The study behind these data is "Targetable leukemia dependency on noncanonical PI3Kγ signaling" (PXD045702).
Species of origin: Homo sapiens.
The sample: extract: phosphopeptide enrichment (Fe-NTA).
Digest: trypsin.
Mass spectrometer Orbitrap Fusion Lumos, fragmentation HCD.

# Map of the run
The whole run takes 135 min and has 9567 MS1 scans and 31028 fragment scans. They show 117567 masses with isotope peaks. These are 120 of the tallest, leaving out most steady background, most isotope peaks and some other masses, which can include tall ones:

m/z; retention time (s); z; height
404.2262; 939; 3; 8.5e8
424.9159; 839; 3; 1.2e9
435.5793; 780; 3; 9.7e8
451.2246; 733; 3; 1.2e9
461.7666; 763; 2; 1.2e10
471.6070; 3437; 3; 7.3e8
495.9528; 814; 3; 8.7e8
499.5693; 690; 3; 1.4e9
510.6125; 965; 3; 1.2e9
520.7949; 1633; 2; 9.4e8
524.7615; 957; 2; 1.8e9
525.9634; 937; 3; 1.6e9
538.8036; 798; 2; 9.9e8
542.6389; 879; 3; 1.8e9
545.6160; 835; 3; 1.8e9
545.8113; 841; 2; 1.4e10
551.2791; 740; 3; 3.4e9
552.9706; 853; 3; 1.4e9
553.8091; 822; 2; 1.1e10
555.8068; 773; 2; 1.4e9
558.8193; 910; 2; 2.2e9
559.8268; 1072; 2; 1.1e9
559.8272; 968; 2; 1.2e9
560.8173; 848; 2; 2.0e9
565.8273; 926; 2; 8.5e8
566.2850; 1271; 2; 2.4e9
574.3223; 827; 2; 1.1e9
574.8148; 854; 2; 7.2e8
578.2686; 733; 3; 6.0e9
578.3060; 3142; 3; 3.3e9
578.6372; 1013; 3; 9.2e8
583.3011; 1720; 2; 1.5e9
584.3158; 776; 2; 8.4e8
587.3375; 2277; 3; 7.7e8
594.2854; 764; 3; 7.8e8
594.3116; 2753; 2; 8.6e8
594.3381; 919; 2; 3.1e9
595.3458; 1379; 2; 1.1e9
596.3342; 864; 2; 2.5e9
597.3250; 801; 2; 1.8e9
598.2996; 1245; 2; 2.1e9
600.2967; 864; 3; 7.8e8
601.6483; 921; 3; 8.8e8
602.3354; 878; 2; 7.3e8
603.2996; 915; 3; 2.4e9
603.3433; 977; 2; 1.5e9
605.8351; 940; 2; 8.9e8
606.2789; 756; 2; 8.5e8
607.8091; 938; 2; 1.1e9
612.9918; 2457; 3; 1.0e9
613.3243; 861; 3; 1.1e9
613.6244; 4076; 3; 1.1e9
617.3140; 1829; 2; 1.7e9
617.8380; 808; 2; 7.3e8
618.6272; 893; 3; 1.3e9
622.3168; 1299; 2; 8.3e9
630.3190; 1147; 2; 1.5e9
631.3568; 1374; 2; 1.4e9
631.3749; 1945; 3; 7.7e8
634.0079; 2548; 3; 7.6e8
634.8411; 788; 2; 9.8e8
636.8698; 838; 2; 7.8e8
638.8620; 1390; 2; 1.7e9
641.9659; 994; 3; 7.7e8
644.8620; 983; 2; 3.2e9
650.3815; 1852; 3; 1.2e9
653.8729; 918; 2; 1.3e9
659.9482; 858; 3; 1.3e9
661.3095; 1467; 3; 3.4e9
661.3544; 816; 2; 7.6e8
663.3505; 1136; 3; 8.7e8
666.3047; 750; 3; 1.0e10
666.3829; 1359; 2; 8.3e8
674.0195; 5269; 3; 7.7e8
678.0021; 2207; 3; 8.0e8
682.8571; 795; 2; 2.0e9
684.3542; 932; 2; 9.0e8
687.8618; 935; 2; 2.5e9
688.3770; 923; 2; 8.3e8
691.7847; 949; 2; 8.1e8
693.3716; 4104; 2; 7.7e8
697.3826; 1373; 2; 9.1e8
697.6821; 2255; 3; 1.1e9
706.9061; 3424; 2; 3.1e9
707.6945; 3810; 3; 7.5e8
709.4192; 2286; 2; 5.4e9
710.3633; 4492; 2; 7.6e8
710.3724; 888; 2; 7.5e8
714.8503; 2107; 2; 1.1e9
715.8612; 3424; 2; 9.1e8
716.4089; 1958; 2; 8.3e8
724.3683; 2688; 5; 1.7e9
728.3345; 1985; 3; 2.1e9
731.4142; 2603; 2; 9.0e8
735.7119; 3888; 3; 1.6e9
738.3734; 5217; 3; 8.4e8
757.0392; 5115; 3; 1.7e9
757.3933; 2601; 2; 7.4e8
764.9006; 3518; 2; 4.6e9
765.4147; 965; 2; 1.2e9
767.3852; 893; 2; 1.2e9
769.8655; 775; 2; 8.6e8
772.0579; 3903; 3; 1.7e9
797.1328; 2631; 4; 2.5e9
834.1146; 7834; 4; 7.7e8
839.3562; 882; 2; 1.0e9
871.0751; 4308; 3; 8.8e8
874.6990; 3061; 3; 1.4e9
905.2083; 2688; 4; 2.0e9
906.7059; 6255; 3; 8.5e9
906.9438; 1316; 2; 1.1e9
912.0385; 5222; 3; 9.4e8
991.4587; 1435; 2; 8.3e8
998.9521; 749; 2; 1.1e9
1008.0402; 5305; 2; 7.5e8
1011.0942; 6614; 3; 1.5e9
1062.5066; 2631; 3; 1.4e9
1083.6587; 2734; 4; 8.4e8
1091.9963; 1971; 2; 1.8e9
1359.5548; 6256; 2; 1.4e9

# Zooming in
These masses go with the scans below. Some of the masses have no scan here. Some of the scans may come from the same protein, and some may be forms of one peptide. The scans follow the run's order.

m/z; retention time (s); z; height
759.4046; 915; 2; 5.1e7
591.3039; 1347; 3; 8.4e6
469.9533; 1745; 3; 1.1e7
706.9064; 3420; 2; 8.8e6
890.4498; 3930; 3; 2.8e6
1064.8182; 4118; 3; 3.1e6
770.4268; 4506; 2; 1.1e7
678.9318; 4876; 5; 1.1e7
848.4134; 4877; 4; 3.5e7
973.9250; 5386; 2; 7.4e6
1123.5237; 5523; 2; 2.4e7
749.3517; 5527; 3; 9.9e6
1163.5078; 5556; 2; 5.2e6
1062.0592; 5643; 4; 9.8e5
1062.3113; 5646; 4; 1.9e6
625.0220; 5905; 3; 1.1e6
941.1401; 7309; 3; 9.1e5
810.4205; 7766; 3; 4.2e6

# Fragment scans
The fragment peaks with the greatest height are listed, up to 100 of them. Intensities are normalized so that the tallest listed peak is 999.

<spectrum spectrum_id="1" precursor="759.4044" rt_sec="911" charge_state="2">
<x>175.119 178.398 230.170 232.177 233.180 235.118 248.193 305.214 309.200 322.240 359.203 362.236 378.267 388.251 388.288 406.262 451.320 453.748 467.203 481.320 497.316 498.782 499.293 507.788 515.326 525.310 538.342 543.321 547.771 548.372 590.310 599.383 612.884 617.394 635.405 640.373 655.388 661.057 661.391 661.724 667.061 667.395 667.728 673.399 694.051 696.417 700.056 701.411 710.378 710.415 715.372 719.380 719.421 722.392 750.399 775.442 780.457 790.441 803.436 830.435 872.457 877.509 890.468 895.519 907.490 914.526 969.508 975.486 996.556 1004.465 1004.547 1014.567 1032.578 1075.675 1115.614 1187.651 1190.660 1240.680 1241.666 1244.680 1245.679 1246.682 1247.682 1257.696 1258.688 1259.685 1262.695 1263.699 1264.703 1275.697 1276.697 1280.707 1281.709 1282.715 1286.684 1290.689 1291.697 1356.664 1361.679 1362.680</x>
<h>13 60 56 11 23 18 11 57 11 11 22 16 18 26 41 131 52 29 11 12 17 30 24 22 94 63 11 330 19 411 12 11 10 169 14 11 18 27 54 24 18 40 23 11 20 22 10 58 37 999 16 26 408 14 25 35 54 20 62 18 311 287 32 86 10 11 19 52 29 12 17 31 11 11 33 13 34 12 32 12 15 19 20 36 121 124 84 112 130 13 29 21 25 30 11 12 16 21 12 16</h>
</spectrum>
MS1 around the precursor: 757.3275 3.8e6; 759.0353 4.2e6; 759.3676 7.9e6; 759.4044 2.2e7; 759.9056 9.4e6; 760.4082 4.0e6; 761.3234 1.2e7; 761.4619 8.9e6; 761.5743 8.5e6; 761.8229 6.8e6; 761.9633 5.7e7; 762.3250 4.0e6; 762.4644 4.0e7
Matched peaks: {"y1 +K[+304.2071]": 451.32, "y2 +P": 548.37, "y3 +S[+79.9663]": 715.37, "y5 +PY": 975.49, "b1 +[+304.2071]-T": 406.26, "b2 +H": 543.32, "b3 +P": 640.37, "b4 +Y": 803.44, "y3-H3PO4": 617.39, "y4-H3PO4": 780.46, "y5-H3PO4": 877.51, "y6-H3PO4": 1014.57, "y6-H3PO4++": 507.79, "y6-H2O++": 547.77, "b2-H2O": 525.31, "b5-H3PO4": 872.46, "b6-H3PO4": 969.51, "a1": 378.27, "a2": 515.33, "a4": 775.44, "parent-H3PO4++": 710.42, "parent-H2O++": 750.40, "internal-HP": 235.12, "whole tag": 305.21}
Rank 1: [+304.2071]-THPYS[+79.9663]PK[+304.2071]
Est. probability: 0.99

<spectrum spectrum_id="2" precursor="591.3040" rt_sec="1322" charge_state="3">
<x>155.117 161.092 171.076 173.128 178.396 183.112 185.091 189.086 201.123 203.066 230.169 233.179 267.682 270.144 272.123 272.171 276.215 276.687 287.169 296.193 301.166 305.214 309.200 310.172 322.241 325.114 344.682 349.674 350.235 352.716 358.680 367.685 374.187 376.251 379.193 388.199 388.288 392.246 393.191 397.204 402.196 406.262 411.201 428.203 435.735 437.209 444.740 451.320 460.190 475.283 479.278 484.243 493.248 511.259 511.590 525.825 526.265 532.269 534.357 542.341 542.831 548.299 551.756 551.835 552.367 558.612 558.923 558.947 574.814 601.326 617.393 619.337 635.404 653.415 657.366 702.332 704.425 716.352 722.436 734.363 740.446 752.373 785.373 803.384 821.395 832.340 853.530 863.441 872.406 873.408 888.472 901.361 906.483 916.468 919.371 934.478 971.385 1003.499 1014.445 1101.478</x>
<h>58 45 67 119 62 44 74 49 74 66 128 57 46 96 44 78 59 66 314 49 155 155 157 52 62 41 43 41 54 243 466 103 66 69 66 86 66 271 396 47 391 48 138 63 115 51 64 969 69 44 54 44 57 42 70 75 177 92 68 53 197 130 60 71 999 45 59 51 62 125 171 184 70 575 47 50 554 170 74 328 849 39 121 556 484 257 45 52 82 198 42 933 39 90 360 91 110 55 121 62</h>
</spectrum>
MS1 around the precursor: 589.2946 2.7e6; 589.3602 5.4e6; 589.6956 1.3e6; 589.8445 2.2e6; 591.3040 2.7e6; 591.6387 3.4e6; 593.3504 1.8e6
Matched peaks: {"y1 +K[+304.2071]": 451.32, "y2 +T": 552.37, "y2++": 276.69, "y3 +T": 653.42, "y4 +S": 740.45, "y5 +L": 853.53, "b1 +[+304.2071]-S": 392.25, "b2 +S": 479.28, "b5 +S[+79.9663]AD": 832.34, "b6 +S": 919.37, "y2-H2O": 534.36, "y2-H2O++": 267.68, "y3-H2O": 635.40, "y4-H2O": 722.44, "b3-H3PO4": 548.30, "b4-H3PO4": 619.34, "b5-H3PO4": 734.36, "b6-H3PO4": 821.40, "b6-H2O": 901.36, "b7-H3PO4": 934.48, "b7-H2O": 1014.45, "b8-H2O": 1101.48, "internal-ST-CO": 161.09, "internal-ST-H2O": 171.08, "internal-SL-CO": 173.13, "internal-SL-H2O": 183.11, "internal-ST": 189.09, "internal-SL": 201.12, "internal-DS": 203.07, "whole tag": 305.21}
Rank 1: [+304.2071]-SSS[+79.9663]ADSLSTTK[+304.2071]
Est. probability: 0.90
Other contenders: [+304.2071]-SS[+79.9663]SADSLSTTK[+304.2071] (confidence 0.05)

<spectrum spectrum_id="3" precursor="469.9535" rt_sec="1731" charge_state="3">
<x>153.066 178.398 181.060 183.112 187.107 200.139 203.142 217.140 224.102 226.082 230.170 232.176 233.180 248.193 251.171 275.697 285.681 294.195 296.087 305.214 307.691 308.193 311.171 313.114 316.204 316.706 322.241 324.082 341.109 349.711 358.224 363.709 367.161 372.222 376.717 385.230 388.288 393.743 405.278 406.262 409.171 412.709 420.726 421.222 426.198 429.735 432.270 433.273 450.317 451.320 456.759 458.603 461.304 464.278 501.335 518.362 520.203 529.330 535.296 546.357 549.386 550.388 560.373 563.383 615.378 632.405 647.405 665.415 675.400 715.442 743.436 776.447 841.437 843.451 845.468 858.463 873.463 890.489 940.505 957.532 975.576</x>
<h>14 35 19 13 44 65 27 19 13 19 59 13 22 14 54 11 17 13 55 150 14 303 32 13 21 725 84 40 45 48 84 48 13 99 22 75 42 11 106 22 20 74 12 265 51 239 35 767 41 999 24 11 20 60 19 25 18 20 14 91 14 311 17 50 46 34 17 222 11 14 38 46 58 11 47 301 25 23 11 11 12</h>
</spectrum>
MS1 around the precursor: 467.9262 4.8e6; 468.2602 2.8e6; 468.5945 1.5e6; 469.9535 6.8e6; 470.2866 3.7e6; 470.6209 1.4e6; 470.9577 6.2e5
Matched peaks: {"y1 +K[+304.2071]": 451.32, "y2 +V": 550.39, "y2++": 275.70, "y3 +D": 665.42, "y6 +IS[-18.0106]Q": 975.58, "b1 +[+304.2071]-Q": 433.27, "b2 +I": 546.36, "b3 +S[-18.0106]": 615.38, "b4 +Q": 743.44, "b5 +D": 858.46, "b6 +V": 957.53, "y3-H2O": 647.41, "y4-NH3": 776.45, "y5-NH3": 845.47, "b2-NH3": 529.33, "b5-NH3": 841.44, "b6-NH3": 940.51, "a1": 405.28, "a2": 518.36, "a4": 715.44, "parent-NH3+++": 464.28, "internal-IS[-18.0106]": 183.11, "internal-IS[-18.0106]Q": 311.17, "internal-S[-18.0106]QD": 313.11, "internal-IS[-18.0106]QD": 426.20, "whole tag": 305.21}
Rank 1: [+304.2071]-QIS[-18.0106]QDVK[+304.2071]
Est. probability: 0.90

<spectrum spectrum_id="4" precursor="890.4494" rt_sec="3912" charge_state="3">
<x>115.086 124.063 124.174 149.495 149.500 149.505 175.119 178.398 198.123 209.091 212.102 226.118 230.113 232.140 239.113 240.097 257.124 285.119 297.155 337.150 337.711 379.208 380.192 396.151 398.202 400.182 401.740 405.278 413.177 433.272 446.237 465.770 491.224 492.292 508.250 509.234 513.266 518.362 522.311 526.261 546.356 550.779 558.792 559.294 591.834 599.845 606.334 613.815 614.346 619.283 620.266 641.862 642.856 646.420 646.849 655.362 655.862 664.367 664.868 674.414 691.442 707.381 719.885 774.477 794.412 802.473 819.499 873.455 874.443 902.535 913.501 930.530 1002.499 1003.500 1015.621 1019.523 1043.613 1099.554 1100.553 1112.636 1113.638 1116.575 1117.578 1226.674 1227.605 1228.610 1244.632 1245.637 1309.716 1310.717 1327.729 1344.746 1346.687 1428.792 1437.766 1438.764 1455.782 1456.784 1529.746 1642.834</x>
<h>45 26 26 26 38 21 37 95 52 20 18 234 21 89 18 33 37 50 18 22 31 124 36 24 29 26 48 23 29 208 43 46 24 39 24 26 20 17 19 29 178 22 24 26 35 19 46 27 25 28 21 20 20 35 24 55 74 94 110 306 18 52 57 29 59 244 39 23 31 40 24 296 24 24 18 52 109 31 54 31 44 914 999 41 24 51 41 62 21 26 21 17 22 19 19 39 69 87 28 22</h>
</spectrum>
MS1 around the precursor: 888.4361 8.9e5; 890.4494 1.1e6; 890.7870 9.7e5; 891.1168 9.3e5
Matched peaks: {"y1 +R": 175.12, "y2 +G": 232.14, "y3 +F": 379.21, "y4 +I": 492.29, "y5 +N": 606.33, "y6 +T": 707.38, "y7 +S": 794.41, "y8++ +P": 446.24, "y9 +Q": 1019.52, "y10 +P": 1116.58, "y10++": 558.79, "y11 +Q": 1244.63, "b1 +[+304.2071]-Q": 433.27, "b2 +L": 546.36, "b3 +Q": 674.41, "b4 +Q": 802.47, "b5 +Q": 930.53, "b6 +L": 1043.61, "y8-H2O": 873.46, "y8-NH3": 874.44, "y9-NH3": 1002.50, "y10-NH3": 1099.55, "y11-NH3": 1227.61, "y11-H2O++": 613.82, "b5-NH3": 913.50, "b7-H3PO4": 1112.64, "b8-H3PO4": 1226.67, "b9-H3PO4": 1327.73, "b10-H3PO4": 1455.78, "a1": 405.28, "a2": 518.36, "a3": 646.42, "a4": 774.48, "a5": 902.54, "a6": 1015.62, "internal-QP-CO": 198.12, "internal-TQ-H2O": 212.10, "internal-QP": 226.12, "internal-TQ": 230.11, "internal-QQ": 257.12, "internal-PSTN": 400.18, "internal-PSTNI": 513.27, "y10++ M+1": 559.29, "y9-NH3 M+1": 1003.50, "y10 M+1": 1117.58, "y11 M+1": 1245.64, "b10-H3PO4 M+1": 1456.78}
Rank 1: [+304.2071]-QLQQQLS[+79.9663]NTQPQPSTNIFGR
Est. probability: 0.90
Other contenders: [+304.2071]-QLQQQLSNT[+79.9663]QPQPSTNIFGR (confidence 0.10)

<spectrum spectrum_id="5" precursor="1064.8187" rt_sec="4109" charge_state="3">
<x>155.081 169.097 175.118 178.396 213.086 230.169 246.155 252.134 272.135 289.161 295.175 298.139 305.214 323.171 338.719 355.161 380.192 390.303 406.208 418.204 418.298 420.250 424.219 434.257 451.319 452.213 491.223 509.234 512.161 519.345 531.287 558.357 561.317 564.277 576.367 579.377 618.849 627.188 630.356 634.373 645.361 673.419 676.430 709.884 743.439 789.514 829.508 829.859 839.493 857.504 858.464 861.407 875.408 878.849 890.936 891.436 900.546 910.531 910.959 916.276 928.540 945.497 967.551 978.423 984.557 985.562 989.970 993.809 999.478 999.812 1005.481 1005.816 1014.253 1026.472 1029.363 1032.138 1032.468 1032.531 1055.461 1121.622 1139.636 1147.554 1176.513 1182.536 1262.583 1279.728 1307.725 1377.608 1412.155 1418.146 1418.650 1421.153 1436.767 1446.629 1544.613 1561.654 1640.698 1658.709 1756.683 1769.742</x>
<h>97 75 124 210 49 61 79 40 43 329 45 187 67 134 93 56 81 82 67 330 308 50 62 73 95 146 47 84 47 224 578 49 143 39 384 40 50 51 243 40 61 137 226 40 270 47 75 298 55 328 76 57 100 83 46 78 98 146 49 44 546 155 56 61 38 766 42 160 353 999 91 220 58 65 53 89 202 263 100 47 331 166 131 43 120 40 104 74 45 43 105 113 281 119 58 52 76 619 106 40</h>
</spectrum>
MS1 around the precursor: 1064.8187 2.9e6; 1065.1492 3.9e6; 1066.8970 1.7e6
Matched peaks: {"y1 +R": 175.12, "y2 +N": 289.16, "y3 +E": 418.20, "y4 +I": 531.29, "y5 +V": 630.36, "y6 +L": 743.44, "y7 +D": 858.46, "y8 +S": 945.50, "y9 +S": 1032.53, "y10 +D": 1147.55, "y11 +D": 1262.58, "y12 +D": 1377.61, "y13 +S[+79.9663]": 1544.61, "y15 +PD": 1756.68, "y15++": 878.85, "b1 +[+304.2071]-L": 418.30, "b2 +T": 519.35, "b3 +G": 576.37, "b4 +P": 673.42, "b6 +PS": 857.50, "b7 +A": 928.54, "b8 +G": 985.56, "b10 +PG": 1139.64, "b12 +PA": 1307.73, "b13 +E": 1436.77, "y2-NH3": 272.14, "y13-H3PO4": 1446.63, "y14-H3PO4": 1561.65, "y15-H3PO4": 1658.71, "y15-H3PO4++": 829.86, "y18-H3PO4++": 978.42, "y20-H3PO4++": 1055.46, "b3-H2O": 558.36, "b6-H2O": 839.49, "b7-H2O": 910.53, "b8-H2O": 967.55, "b10-H2O": 1121.62, "a1": 390.30, "a6": 829.51, "a7": 900.55, "a12": 1279.73, "internal-GP": 155.08, "internal-PA": 169.10, "internal-PD": 213.09, "internal-GPP": 252.13, "internal-PAE": 298.14, "internal-PGPA": 323.17, "internal-GPAE": 355.16, "internal-PGPAE": 452.21, "whole tag": 305.21}
Rank 1: [+304.2071]-LTGPPSAGPGPAEPDS[+79.9663]DDDSSDLVIENR
Est. probability: 0.99

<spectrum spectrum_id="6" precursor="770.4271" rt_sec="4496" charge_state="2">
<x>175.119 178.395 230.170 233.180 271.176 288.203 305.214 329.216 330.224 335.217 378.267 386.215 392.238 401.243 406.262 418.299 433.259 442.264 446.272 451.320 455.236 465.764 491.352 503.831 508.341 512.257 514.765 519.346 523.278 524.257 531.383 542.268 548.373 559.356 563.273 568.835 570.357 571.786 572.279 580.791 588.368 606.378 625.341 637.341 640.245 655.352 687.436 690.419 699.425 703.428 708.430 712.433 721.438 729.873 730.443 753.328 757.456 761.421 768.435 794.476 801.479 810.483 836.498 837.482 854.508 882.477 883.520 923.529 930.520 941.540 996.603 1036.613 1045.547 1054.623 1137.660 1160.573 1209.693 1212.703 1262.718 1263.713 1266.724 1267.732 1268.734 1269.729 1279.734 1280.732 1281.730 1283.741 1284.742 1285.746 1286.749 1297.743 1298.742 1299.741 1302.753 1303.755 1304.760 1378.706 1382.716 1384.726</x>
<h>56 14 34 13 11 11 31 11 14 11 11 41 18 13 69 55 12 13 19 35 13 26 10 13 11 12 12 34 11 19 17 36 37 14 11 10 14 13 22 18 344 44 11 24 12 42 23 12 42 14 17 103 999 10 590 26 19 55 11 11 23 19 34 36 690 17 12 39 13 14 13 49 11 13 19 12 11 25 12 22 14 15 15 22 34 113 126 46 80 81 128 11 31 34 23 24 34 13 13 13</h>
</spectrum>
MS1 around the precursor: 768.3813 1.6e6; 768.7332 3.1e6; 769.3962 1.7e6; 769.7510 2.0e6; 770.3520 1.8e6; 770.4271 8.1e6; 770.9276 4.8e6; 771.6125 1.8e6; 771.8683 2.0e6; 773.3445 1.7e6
Matched peaks: {"y1 +R": 175.12, "y2 +L": 288.20, "y4 +GT": 446.27, "y5 +L": 559.36, "y7 +PT": 757.46, "y8 +P": 854.51, "b1 +[+304.2071]-T": 406.26, "b2 +I": 519.35, "y2-NH3": 271.18, "y8-H2O": 836.50, "y8-NH3": 837.48, "y9-H3PO4": 923.53, "y10-H3PO4": 1036.61, "b3-H3PO4": 588.37, "b6-H3PO4": 883.52, "b7-H3PO4": 996.60, "a1": 378.27, "a2": 491.35, "parent-H3PO4++": 721.44, "parent-H2O++": 761.42, "whole tag": 305.21}
Rank 1: [+304.2071]-TIS[+79.9663]PPTLGTLR
Est. probability: 0.99

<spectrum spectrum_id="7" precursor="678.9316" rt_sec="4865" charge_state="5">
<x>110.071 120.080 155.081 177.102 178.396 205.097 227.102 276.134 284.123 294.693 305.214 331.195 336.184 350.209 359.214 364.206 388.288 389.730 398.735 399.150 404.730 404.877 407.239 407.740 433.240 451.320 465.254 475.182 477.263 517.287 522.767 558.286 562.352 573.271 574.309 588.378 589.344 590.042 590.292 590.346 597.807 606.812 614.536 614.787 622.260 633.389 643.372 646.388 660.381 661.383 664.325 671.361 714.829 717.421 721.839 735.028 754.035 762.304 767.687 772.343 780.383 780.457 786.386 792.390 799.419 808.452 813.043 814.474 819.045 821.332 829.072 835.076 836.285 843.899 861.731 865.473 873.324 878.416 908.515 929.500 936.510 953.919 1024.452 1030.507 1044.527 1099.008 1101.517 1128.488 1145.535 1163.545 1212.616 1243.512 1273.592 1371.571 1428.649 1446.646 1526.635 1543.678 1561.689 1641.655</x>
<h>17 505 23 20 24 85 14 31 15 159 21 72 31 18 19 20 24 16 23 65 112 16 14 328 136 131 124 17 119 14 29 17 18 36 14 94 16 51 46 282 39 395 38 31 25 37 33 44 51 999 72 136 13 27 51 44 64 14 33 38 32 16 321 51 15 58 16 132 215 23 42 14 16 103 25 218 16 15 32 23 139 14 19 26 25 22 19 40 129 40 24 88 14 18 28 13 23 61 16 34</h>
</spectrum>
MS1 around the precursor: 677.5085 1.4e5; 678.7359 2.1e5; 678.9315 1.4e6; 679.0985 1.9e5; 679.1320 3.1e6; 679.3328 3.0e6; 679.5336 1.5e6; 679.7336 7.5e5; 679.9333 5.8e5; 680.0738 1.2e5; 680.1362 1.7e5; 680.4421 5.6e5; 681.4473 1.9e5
Matched peaks: {"y1 +K[+304.2071]": 451.32, "y2 +H": 588.38, "y2++": 294.69, "y3 +E": 717.42, "y3++": 359.21, "y4 +P": 814.47, "y4++": 407.74, "y5 +D": 929.50, "y5++": 465.25, "y6 +D": 1044.53, "y6++": 522.77, "y7++ +A": 558.29, "y8 +P": 1212.62, "y8++": 606.81, "y8+++": 404.88, "y9++ +D": 664.33, "y10++ +D": 721.84, "y12++ +PF": 843.90, "y15++ +PPS[+79.9663]": 1024.45, "y17+++ +PR": 767.69, "y19+++ +PG": 819.05, "y21+++ +GA": 861.73, "b2 +[+304.2071]-GD": 477.26, "b3 +L": 590.35, "b4 +A": 661.38, "b5 +F": 808.45, "b6 +G": 865.47, "b7 +A": 936.51, "y3-H2O++": 350.21, "y4-H2O++": 398.74, "y8-H2O++": 597.81, "y13-H3PO4++": 878.42, "b4-H2O": 643.37, "a3": 562.35, "a4": 633.39, "a5": 780.46, "a7": 908.52, "internal-PG": 155.08, "internal-FG-CO": 177.10, "internal-FG": 205.10, "internal-PE": 227.10, "internal-AFG": 276.13, "internal-DPA": 284.12, "internal-DDPA": 399.15, "internal-PFDD": 475.18, "immonium H": 110.07, "immonium F": 120.08, "whole tag": 305.21}
Rank 1: [+304.2071]-GDLAFGAPGPRPPS[+79.9663]PFDDPADDPEHK[+304.2071]
Est. probability: 0.99

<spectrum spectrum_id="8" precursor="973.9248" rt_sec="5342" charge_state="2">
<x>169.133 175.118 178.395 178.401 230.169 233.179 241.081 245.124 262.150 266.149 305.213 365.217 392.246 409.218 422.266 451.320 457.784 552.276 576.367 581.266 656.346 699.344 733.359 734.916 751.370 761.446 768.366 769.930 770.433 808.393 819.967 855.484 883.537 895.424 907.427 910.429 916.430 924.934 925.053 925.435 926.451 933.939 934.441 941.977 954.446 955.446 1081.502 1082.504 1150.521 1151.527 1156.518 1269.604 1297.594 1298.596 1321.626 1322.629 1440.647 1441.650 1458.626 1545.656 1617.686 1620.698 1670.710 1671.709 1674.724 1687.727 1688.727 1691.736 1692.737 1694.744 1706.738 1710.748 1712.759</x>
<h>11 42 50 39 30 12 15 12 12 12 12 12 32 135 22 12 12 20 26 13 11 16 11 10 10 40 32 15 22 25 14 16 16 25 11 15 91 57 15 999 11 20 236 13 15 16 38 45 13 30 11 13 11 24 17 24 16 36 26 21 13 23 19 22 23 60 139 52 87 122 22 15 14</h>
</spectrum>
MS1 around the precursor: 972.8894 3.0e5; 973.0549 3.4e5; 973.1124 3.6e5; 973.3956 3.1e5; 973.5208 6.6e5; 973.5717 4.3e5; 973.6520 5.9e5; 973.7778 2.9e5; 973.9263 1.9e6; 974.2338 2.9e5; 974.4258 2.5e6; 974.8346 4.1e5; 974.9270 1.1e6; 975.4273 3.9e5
Matched peaks: {"y1 +R": 175.12, "y2 +S": 262.15, "y3 +F": 409.22, "y5 +GD": 581.27, "y7 +GL": 751.37, "y8 +G": 808.39, "y9 +S": 895.42, "y10 +W": 1081.50, "b1 +[+304.2071]-S": 392.25, "b2 +C[+57.0215]": 552.28, "b3 +F": 699.34, "y2-NH3": 245.12, "y7-H2O": 733.36, "y11-H3PO4": 1150.52, "y12-H3PO4": 1297.59, "b4-H3PO4": 768.37, "b5-H3PO4": 954.45, "b11-H3PO4": 1440.65, "parent-H3PO4++": 924.93, "whole tag": 305.21, "b5-H3PO4 M+1": 955.45, "y10 M+1": 1082.50}
Rank 1: [+304.2071]-SC[+57.0215]FS[+79.9663]WSGGLGDFSR
Est. probability: 0.99

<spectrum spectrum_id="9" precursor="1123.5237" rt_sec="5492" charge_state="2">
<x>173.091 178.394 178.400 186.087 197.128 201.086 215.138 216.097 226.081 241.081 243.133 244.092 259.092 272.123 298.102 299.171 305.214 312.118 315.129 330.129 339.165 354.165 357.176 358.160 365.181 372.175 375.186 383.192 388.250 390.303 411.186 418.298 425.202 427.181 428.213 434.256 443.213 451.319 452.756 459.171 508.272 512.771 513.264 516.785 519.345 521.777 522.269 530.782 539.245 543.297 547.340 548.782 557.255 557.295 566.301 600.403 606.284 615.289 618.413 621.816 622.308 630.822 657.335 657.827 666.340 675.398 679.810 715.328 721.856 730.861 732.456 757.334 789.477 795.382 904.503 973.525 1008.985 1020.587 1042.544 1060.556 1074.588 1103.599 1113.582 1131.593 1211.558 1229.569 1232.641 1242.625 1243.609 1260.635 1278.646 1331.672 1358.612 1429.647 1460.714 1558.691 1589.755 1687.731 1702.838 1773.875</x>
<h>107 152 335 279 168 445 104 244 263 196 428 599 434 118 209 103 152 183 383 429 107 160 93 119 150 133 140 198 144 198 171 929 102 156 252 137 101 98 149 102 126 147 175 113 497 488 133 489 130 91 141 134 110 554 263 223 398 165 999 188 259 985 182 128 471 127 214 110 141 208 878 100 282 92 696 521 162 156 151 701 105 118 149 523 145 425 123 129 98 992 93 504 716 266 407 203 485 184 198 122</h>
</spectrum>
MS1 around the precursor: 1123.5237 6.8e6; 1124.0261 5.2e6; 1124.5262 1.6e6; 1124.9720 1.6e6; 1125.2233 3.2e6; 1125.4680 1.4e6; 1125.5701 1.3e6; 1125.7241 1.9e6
Matched peaks: {"y3 +NEI": 375.19, "b1 +[+304.2071]-I": 418.30, "b2 +T": 519.35, "b3 +V": 618.41, "b4 +N": 732.46, "b5 +G": 789.48, "b6 +D": 904.50, "b9 +S[+79.9663]SA": 1229.57, "b10 +E": 1358.61, "b11 +A": 1429.65, "b12 +E": 1558.69, "b13 +E": 1687.73, "y2-H2O": 243.13, "y3-H2O": 357.18, "y3-NH3": 358.16, "y4-H2O": 428.21, "b3-H2O": 600.40, "b7-H3PO4": 973.53, "b8-H3PO4": 1060.56, "b9-H3PO4": 1131.59, "b9-H2O": 1211.56, "b10-H3PO4": 1260.64, "b11-H3PO4": 1331.67, "b12-H3PO4": 1460.71, "b13-H3PO4": 1589.76, "b14-H3PO4": 1702.84, "b15-H3PO4": 1773.88, "a1": 390.30, "internal-AE-CO": 173.09, "internal-AN": 186.09, "internal-AE": 201.09, "internal-NE-CO": 216.10, "internal-NE-H2O": 226.08, "internal-EE-H2O": 241.08, "internal-NE": 244.09, "internal-EE": 259.09, "internal-AEA": 272.12, "internal-LAN": 299.17, "internal-EAE-H2O": 312.12, "internal-ANE": 315.13, "internal-EAE": 330.13, "internal-EEL-H2O": 354.17, "internal-EEL": 372.18, "internal-AEEL": 443.21, "internal-EAEE": 459.17, "whole tag": 305.21}
Rank 1: [+304.2071]-ITVNGDS[+79.9663]SAEAEELANEI
Est. probability: 0.95

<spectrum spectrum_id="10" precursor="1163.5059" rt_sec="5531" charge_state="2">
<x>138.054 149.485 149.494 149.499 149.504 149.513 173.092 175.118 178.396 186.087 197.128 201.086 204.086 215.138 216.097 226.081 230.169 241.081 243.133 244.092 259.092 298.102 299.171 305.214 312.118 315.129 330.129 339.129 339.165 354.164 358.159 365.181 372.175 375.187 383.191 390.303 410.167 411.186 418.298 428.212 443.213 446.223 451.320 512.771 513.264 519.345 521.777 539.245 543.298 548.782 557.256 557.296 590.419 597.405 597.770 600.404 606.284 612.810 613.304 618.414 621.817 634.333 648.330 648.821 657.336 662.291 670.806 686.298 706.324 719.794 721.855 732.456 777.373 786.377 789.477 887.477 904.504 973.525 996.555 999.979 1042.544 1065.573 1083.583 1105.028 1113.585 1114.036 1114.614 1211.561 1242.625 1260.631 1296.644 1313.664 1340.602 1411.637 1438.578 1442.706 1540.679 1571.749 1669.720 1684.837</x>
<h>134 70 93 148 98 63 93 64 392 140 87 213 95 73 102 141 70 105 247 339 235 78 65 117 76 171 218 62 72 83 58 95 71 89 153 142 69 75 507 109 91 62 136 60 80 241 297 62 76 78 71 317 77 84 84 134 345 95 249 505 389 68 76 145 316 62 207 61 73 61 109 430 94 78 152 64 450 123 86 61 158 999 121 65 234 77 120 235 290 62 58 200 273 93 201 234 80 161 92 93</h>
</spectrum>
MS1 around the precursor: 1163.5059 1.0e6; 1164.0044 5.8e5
Compared with scan 9, the neutral mass is about 79.96 Da heavier. Recurring here: scan 9's b1, b2, b3, b4, b5, b6 and y3. Shifted by that mass: that scan's b10 to 1438.58.
Matched peaks: {"y3 +NEI": 375.19, "y4 +A": 446.22, "b1 +[+304.2071]-I": 418.30, "b2 +T": 519.35, "b3 +V": 618.41, "b4 +N": 732.46, "b5 +G": 789.48, "b6 +D": 904.50, "b10": 1438.58, "y2-H2O": 243.13, "y3-NH3": 358.16, "y4-H2O": 428.21, "b3-H2O": 600.40, "b6-NH3": 887.48, "b7-H3PO4": 973.53, "b9-H3PO4": 1211.56, "b10-H3PO4": 1340.60, "b11-H3PO4": 1411.64, "b12-H3PO4": 1540.68, "b13-H3PO4": 1669.72, "a1": 390.30, "a3": 590.42, "internal-LAN": 299.17, "internal-EAE-H2O": 312.12, "internal-ANE": 315.13, "internal-EAE": 330.13, "internal-EEL-H2O": 354.16, "internal-EEL": 372.18, "internal-AEEL": 443.21, "whole tag": 305.21}
Rank 1: [+304.2071]-ITVNGDS[+79.9663]S[+79.9663]AEAEELANEI
Est. probability: 0.99

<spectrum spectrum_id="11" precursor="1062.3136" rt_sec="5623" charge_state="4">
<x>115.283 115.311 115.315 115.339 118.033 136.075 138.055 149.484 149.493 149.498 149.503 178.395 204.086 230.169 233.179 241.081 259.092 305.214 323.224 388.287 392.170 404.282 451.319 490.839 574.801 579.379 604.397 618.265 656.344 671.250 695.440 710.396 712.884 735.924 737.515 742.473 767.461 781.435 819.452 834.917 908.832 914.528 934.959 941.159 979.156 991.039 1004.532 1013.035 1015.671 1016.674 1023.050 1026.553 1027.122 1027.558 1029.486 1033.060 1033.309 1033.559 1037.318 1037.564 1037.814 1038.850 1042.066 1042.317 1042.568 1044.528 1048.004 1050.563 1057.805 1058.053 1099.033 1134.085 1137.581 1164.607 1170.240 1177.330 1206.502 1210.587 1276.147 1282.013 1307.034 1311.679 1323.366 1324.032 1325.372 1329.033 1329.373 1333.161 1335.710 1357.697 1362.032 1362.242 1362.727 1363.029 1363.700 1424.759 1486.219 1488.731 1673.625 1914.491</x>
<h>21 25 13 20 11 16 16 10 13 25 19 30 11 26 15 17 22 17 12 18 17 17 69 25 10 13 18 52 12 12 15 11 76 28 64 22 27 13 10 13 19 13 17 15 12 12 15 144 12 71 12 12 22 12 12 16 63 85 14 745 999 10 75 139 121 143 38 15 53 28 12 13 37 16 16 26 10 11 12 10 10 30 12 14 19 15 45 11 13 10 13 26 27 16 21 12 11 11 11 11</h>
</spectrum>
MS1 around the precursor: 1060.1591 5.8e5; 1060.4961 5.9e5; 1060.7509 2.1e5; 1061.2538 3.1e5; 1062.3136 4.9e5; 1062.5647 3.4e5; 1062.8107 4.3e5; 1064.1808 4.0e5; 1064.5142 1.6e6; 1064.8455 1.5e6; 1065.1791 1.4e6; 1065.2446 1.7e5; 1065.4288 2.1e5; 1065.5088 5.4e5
Matched peaks: {"y3 +C[+57.0215]GR": 392.17, "y5 +PE": 618.27, "y6 +K[+304.2071]": 1050.56, "y7 +N": 1164.61, "y8 +F": 1311.68, "y8++": 656.34, "y9 +I": 1424.76, "y9++": 712.88, "y11++ +ED": 834.92, "y13++ +AE": 934.96, "y15++ +PE": 1048.00, "y22+++": 979.16, "y24+++ +PV": 1044.53, "y27+++ +PLS[+79.9663]": 1170.24, "b1 +[+304.2071]-K[+304.2071]": 737.52, "b19+++": 941.16, "b27+++": 1357.70, "y18-NH3++": 1210.59, "b4-H3PO4": 1016.67, "b13-H3PO4++": 1027.12, "b19-H3PO4++": 1362.24, "parent-H3PO4++++": 1037.56, "parent-NH3++++": 1057.81, "internal-PEAEED": 671.25, "whole tag": 305.21, "parent-H3PO4++++ M+1": 1037.81, "parent-NH3++++ M+1": 1058.05}
Rank 1: [+304.2071]-K[+304.2071]PLS[+79.9663]PVRDNIQLTPEAEEDIFNK[+304.2071]PEC[+57.0215]GR at M+1
Est. probability: 0.95
Other contenders: [+304.2071]-K[+304.2071]PLSPVRDNIQLT[+79.9663]PEAEEDIFNK[+304.2071]PEC[+57.0215]GR at M+1 (confidence 0.05)

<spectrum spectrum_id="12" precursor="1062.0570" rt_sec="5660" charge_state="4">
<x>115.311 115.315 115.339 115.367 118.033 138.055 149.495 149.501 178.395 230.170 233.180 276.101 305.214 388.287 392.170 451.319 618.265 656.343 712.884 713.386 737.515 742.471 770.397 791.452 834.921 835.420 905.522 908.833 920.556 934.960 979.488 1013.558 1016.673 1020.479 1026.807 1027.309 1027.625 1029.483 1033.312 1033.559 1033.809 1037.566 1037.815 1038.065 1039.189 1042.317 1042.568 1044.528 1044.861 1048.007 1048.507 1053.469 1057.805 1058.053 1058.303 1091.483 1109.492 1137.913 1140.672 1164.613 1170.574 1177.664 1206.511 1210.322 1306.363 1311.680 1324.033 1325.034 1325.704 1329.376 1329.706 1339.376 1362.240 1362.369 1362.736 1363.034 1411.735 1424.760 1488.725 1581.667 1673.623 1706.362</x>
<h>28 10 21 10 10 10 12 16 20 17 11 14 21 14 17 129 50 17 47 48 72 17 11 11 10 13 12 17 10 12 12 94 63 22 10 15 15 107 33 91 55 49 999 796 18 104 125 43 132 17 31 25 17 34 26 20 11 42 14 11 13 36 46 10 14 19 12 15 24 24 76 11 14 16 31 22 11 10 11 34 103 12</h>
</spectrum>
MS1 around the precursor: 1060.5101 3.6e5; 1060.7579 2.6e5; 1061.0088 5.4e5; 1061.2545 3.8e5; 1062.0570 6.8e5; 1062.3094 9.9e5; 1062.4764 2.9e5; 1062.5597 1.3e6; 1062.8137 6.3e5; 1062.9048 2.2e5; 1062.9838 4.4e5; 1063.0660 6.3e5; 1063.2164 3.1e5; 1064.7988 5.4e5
Matched peaks: {"y3 +C[+57.0215]GR": 392.17, "y5 +PE": 618.27, "y7 +NK[+304.2071]": 1164.61, "y8 +F": 1311.68, "y8++": 656.34, "y9 +I": 1424.76, "y9++": 712.88, "y10++ +D": 770.40, "y11++ +E": 834.92, "y13++ +AE": 934.96, "y15++ +PE": 1048.01, "y24+++": 1044.53, "b1 +[+304.2071]-K[+304.2071]": 737.52, "b8++": 791.45, "b4-H3PO4": 1016.67, "b8-H3PO4++": 742.47, "b19-H3PO4++": 1362.24, "parent-H3PO4++++": 1037.57, "parent-NH3++++": 1057.81, "whole tag": 305.21, "y9++ M+1": 713.39, "y11++ M+1": 835.42, "y24+++ M+1": 1044.86, "y15++ M+1": 1048.51, "parent-NH3++++ M+1": 1058.05, "parent-NH3++++ M+2": 1058.30, "b19-H3PO4++ M+1": 1362.74}
Rank 1: [+304.2071]-K[+304.2071]PLS[+79.9663]PVRDNIQLTPEAEEDIFNK[+304.2071]PEC[+57.0215]GR
Est. probability: 0.90

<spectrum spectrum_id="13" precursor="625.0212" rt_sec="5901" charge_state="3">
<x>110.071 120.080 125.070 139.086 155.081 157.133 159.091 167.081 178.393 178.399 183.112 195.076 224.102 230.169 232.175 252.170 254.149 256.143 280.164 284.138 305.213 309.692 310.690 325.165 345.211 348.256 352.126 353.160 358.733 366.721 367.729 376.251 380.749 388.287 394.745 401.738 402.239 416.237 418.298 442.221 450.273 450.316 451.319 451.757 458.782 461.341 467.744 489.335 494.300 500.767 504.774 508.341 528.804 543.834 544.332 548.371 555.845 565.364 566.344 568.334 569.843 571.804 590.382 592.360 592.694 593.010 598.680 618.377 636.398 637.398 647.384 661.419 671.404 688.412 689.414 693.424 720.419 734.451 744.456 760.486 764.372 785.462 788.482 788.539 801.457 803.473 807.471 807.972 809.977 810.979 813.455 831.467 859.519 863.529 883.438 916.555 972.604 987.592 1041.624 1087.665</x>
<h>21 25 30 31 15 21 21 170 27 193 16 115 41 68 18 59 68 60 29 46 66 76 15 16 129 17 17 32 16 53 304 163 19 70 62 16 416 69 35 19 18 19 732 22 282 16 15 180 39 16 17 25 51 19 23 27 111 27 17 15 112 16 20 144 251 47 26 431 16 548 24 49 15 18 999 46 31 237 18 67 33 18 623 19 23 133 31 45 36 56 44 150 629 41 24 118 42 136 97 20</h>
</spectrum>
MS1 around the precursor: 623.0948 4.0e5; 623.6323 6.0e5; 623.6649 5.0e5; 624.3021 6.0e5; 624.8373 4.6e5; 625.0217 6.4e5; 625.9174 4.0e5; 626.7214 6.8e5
Matched peaks: {"y1 +K[+304.2071]": 451.32, "y2 +W": 637.40, "y3 +P": 734.45, "y3++": 367.73, "b1 +[+304.2071]-A": 376.25, "b2 +I": 489.34, "b3 +E": 618.38, "b4 +A": 689.41, "b5 +V": 788.48, "b6 +A": 859.52, "b7 +I": 972.60, "y2-NH3++": 310.69, "y4-H3PO4": 803.47, "y4-H2O": 883.44, "y4-H3PO4++": 402.24, "y4-H2O++": 442.22, "y5-H3PO4": 916.56, "y5-H3PO4++": 458.78, "y6-H3PO4": 987.59, "y6-H3PO4++": 494.30, "y7-H3PO4++": 543.83, "b4-H2O": 671.40, "b8-H3PO4": 1041.62, "a1": 348.26, "a2": 461.34, "a3": 590.38, "a4": 661.42, "a5": 760.49, "parent-H3PO4+++": 592.36, "internal-PW-CO": 256.14, "internal-PW": 284.14, "internal-AIS[+79.9663]": 352.13, "immonium W": 159.09, "whole tag": 305.21, "y7-H3PO4++ M+1": 544.33, "parent-H3PO4+++ M+1": 592.69}
Rank 1: [+304.2071]-AIEAVAIS[+79.9663]PWK[+304.2071]
Est. probability: 0.99

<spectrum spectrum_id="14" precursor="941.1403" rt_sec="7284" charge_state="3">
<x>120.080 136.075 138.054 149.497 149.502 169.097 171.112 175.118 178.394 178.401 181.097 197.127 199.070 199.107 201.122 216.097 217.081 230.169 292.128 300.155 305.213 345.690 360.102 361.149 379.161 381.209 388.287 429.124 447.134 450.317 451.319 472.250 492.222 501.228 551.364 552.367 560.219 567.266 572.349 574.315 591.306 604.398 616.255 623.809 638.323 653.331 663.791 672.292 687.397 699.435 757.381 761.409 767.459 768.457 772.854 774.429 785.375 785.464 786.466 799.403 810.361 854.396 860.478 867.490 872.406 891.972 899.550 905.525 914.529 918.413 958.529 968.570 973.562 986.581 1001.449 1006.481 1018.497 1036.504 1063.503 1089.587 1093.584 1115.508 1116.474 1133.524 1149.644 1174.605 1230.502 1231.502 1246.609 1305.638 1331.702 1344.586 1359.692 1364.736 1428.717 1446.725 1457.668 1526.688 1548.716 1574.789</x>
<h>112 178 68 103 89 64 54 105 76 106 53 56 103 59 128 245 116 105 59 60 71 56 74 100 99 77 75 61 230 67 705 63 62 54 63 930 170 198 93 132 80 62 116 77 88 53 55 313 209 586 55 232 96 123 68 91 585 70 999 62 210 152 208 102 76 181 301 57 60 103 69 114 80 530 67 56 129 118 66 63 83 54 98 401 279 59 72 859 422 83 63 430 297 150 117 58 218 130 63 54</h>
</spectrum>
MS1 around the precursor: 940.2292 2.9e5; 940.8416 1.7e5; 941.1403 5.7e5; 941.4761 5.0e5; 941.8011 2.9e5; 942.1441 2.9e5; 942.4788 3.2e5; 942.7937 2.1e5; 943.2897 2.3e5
Matched peaks: {"y1 +K[+304.2071]": 451.32, "y2 +T": 552.37, "y3 +F": 699.44, "y4 +S": 786.47, "y5 +L": 899.55, "y6 +S": 986.58, "y7 +Y": 1149.64, "y9 +SQ": 1364.74, "b3 +[+304.2071]-S[+79.9663]AE": 672.29, "b4 +L": 785.38, "b5 +S": 872.41, "b6 +E": 1001.45, "b7 +D": 1116.47, "b8 +D": 1231.50, "b9 +L": 1344.59, "b10 +L": 1457.67, "y4-H2O": 768.46, "y6-H2O": 968.57, "b3-H3PO4": 574.32, "b4-H3PO4": 687.40, "b5-H3PO4": 774.43, "b5-H2O": 854.40, "b7-H3PO4": 1018.50, "b8-H3PO4": 1133.52, "b9-H3PO4": 1246.61, "b10-H3PO4": 1359.69, "b11-H3PO4": 1446.73, "b11-H2O": 1526.69, "b12-H3PO4": 1574.79, "a4": 757.38, "internal-SE-H2O": 199.07, "internal-LS": 201.12, "internal-SQ": 216.10, "internal-SE": 217.08, "internal-QY": 292.13, "internal-EDD": 360.10, "internal-SQY-H2O": 361.15, "internal-SQY": 379.16, "internal-SEDD": 447.13, "immonium F": 120.08, "immonium Y": 136.08, "whole tag": 305.21}
Rank 1: [+304.2071]-S[+79.9663]AELSEDDLLSQYSLSFTK[+304.2071]
Est. probability: 0.99

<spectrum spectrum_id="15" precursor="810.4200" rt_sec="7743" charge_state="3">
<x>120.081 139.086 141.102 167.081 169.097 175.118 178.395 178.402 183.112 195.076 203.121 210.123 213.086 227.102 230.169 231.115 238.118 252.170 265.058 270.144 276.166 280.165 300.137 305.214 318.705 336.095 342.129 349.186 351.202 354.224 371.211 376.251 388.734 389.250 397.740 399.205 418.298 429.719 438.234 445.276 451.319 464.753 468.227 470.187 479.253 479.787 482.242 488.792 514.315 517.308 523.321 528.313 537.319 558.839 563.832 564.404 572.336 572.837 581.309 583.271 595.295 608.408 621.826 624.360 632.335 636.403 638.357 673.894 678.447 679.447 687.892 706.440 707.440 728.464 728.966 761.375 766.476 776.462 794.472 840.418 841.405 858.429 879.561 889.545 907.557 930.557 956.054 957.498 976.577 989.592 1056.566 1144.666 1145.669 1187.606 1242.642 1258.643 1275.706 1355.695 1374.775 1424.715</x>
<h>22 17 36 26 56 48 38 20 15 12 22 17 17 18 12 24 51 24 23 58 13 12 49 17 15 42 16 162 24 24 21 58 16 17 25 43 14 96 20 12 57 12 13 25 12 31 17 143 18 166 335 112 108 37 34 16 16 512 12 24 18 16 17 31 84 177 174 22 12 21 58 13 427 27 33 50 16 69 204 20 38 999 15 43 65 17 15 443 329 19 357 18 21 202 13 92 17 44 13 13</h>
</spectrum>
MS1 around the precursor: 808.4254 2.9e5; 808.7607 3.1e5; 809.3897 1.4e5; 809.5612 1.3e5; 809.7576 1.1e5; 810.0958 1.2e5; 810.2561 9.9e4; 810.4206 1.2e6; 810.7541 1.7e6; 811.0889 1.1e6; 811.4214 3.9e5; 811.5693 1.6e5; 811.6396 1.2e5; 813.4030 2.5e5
Matched peaks: {"y1 +R": 175.12, "y2 +T": 276.17, "y3 +L": 389.25, "y4 +Q": 517.31, "y5 +D": 632.34, "y6 +E": 761.38, "y7 +P": 858.43, "y7++": 429.72, "y8 +V": 957.50, "y8++": 479.25, "y9 +V": 1056.57, "y10 +M": 1187.61, "y11 +A": 1258.64, "y12 +P": 1355.70, "b1 +[+304.2071]-A": 376.25, "b2 +F": 523.32, "b3 +L": 636.40, "b4 +A": 707.44, "b5 +S": 794.47, "b6 +L": 907.56, "b9 +S[+79.9663]PA": 1242.64, "y7-H2O": 840.42, "y7-NH3": 841.41, "y13-H3PO4": 1424.72, "b5-H2O": 776.46, "b6-H2O": 889.55, "b7-H3PO4": 976.58, "b9-H3PO4": 1144.67, "b10-H3PO4": 1275.71, "b11-H3PO4": 1374.78, "a3": 608.41, "a4": 679.45, "a5": 766.48, "a6": 879.56, "internal-PA-CO": 141.10, "internal-PA": 169.10, "internal-MV-CO": 203.12, "internal-PE": 227.10, "internal-MV": 231.12, "internal-S[+79.9663]P": 265.06, "internal-PAM": 300.14, "internal-S[+79.9663]PA": 336.10, "internal-PED": 342.13, "internal-PAMV": 399.21, "internal-PEDQ": 470.19, "internal-PEDQL": 583.27, "immonium F": 120.08, "whole tag": 305.21, "b9-H3PO4 M+1": 1145.67}
Rank 1: [+304.2071]-AFLASLS[+79.9663]PAMVVPEDQLTR
Est. probability: 0.99

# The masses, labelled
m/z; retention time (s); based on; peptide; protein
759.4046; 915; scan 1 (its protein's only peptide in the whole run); [+304.2071]-THPYS[+79.9663]PK[+304.2071]; USF1 (or a close relative) (rests on one peptide)
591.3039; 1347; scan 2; [+304.2071]-SSS[+79.9663]ADSLSTTK[+304.2071] (site uncertain); EXO1
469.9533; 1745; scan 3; [+304.2071]-QIS[-18.0106]QDVK[+304.2071]; AMPD2
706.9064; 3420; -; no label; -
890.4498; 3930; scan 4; [+304.2071]-QLQQQLS[+79.9663]NTQPQPSTNIFGR (site uncertain); MED12
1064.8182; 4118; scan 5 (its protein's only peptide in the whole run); [+304.2071]-LTGPPSAGPGPAEPDS[+79.9663]DDDSSDLVIENR; PARD6A (rests on one peptide)
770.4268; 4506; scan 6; [+304.2071]-TIS[+79.9663]PPTLGTLR; EXO1
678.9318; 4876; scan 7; [+304.2071]-GDLAFGAPGPRPPS[+79.9663]PFDDPADDPEHK[+304.2071]; MED12
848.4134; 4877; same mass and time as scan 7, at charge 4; [+304.2071]-GDLAFGAPGPRPPS[+79.9663]PFDDPADDPEHK[+304.2071]; MED12
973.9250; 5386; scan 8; [+304.2071]-SC[+57.0215]FS[+79.9663]WSGGLGDFSR; EXO1
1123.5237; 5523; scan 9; [+304.2071]-ITVNGDS[+79.9663]SAEAEELANEI; NAA15
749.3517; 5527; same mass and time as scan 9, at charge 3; [+304.2071]-ITVNGDS[+79.9663]SAEAEELANEI; NAA15
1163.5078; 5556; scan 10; [+304.2071]-ITVNGDS[+79.9663]S[+79.9663]AEAEELANEI; NAA15
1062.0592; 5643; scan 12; [+304.2071]-K[+304.2071]PLS[+79.9663]PVRDNIQLTPEAEEDIFNK[+304.2071]PEC[+57.0215]GR; EXO1
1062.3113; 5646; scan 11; [+304.2071]-K[+304.2071]PLS[+79.9663]PVRDNIQLTPEAEEDIFNK[+304.2071]PEC[+57.0215]GR at M+1 (site uncertain); EXO1
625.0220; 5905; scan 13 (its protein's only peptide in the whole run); [+304.2071]-AIEAVAIS[+79.9663]PWK[+304.2071]; RNPEP (rests on one peptide)
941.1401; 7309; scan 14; [+304.2071]-S[+79.9663]AELSEDDLLSQYSLSFTK[+304.2071]; EXO1
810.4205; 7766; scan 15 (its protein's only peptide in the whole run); [+304.2071]-AFLASLS[+79.9663]PAMVVPEDQLTR; CDT1 (rests on one peptide)

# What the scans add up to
- Scans 2, 6, 8, 11, 12 and 14: 5 peptides of Exonuclease 1 (EXO1, Q9UQ84). These scans cover residues 422-440, 596-620, 744-754 and 812-839 of its 846 residues.
- Scans 4 and 7: 2 peptides of Mediator of RNA polymerase II transcription subunit 12 (MED12, Q93074). These scans cover residues 622-647 and 2157-2176 of its 2177 residues.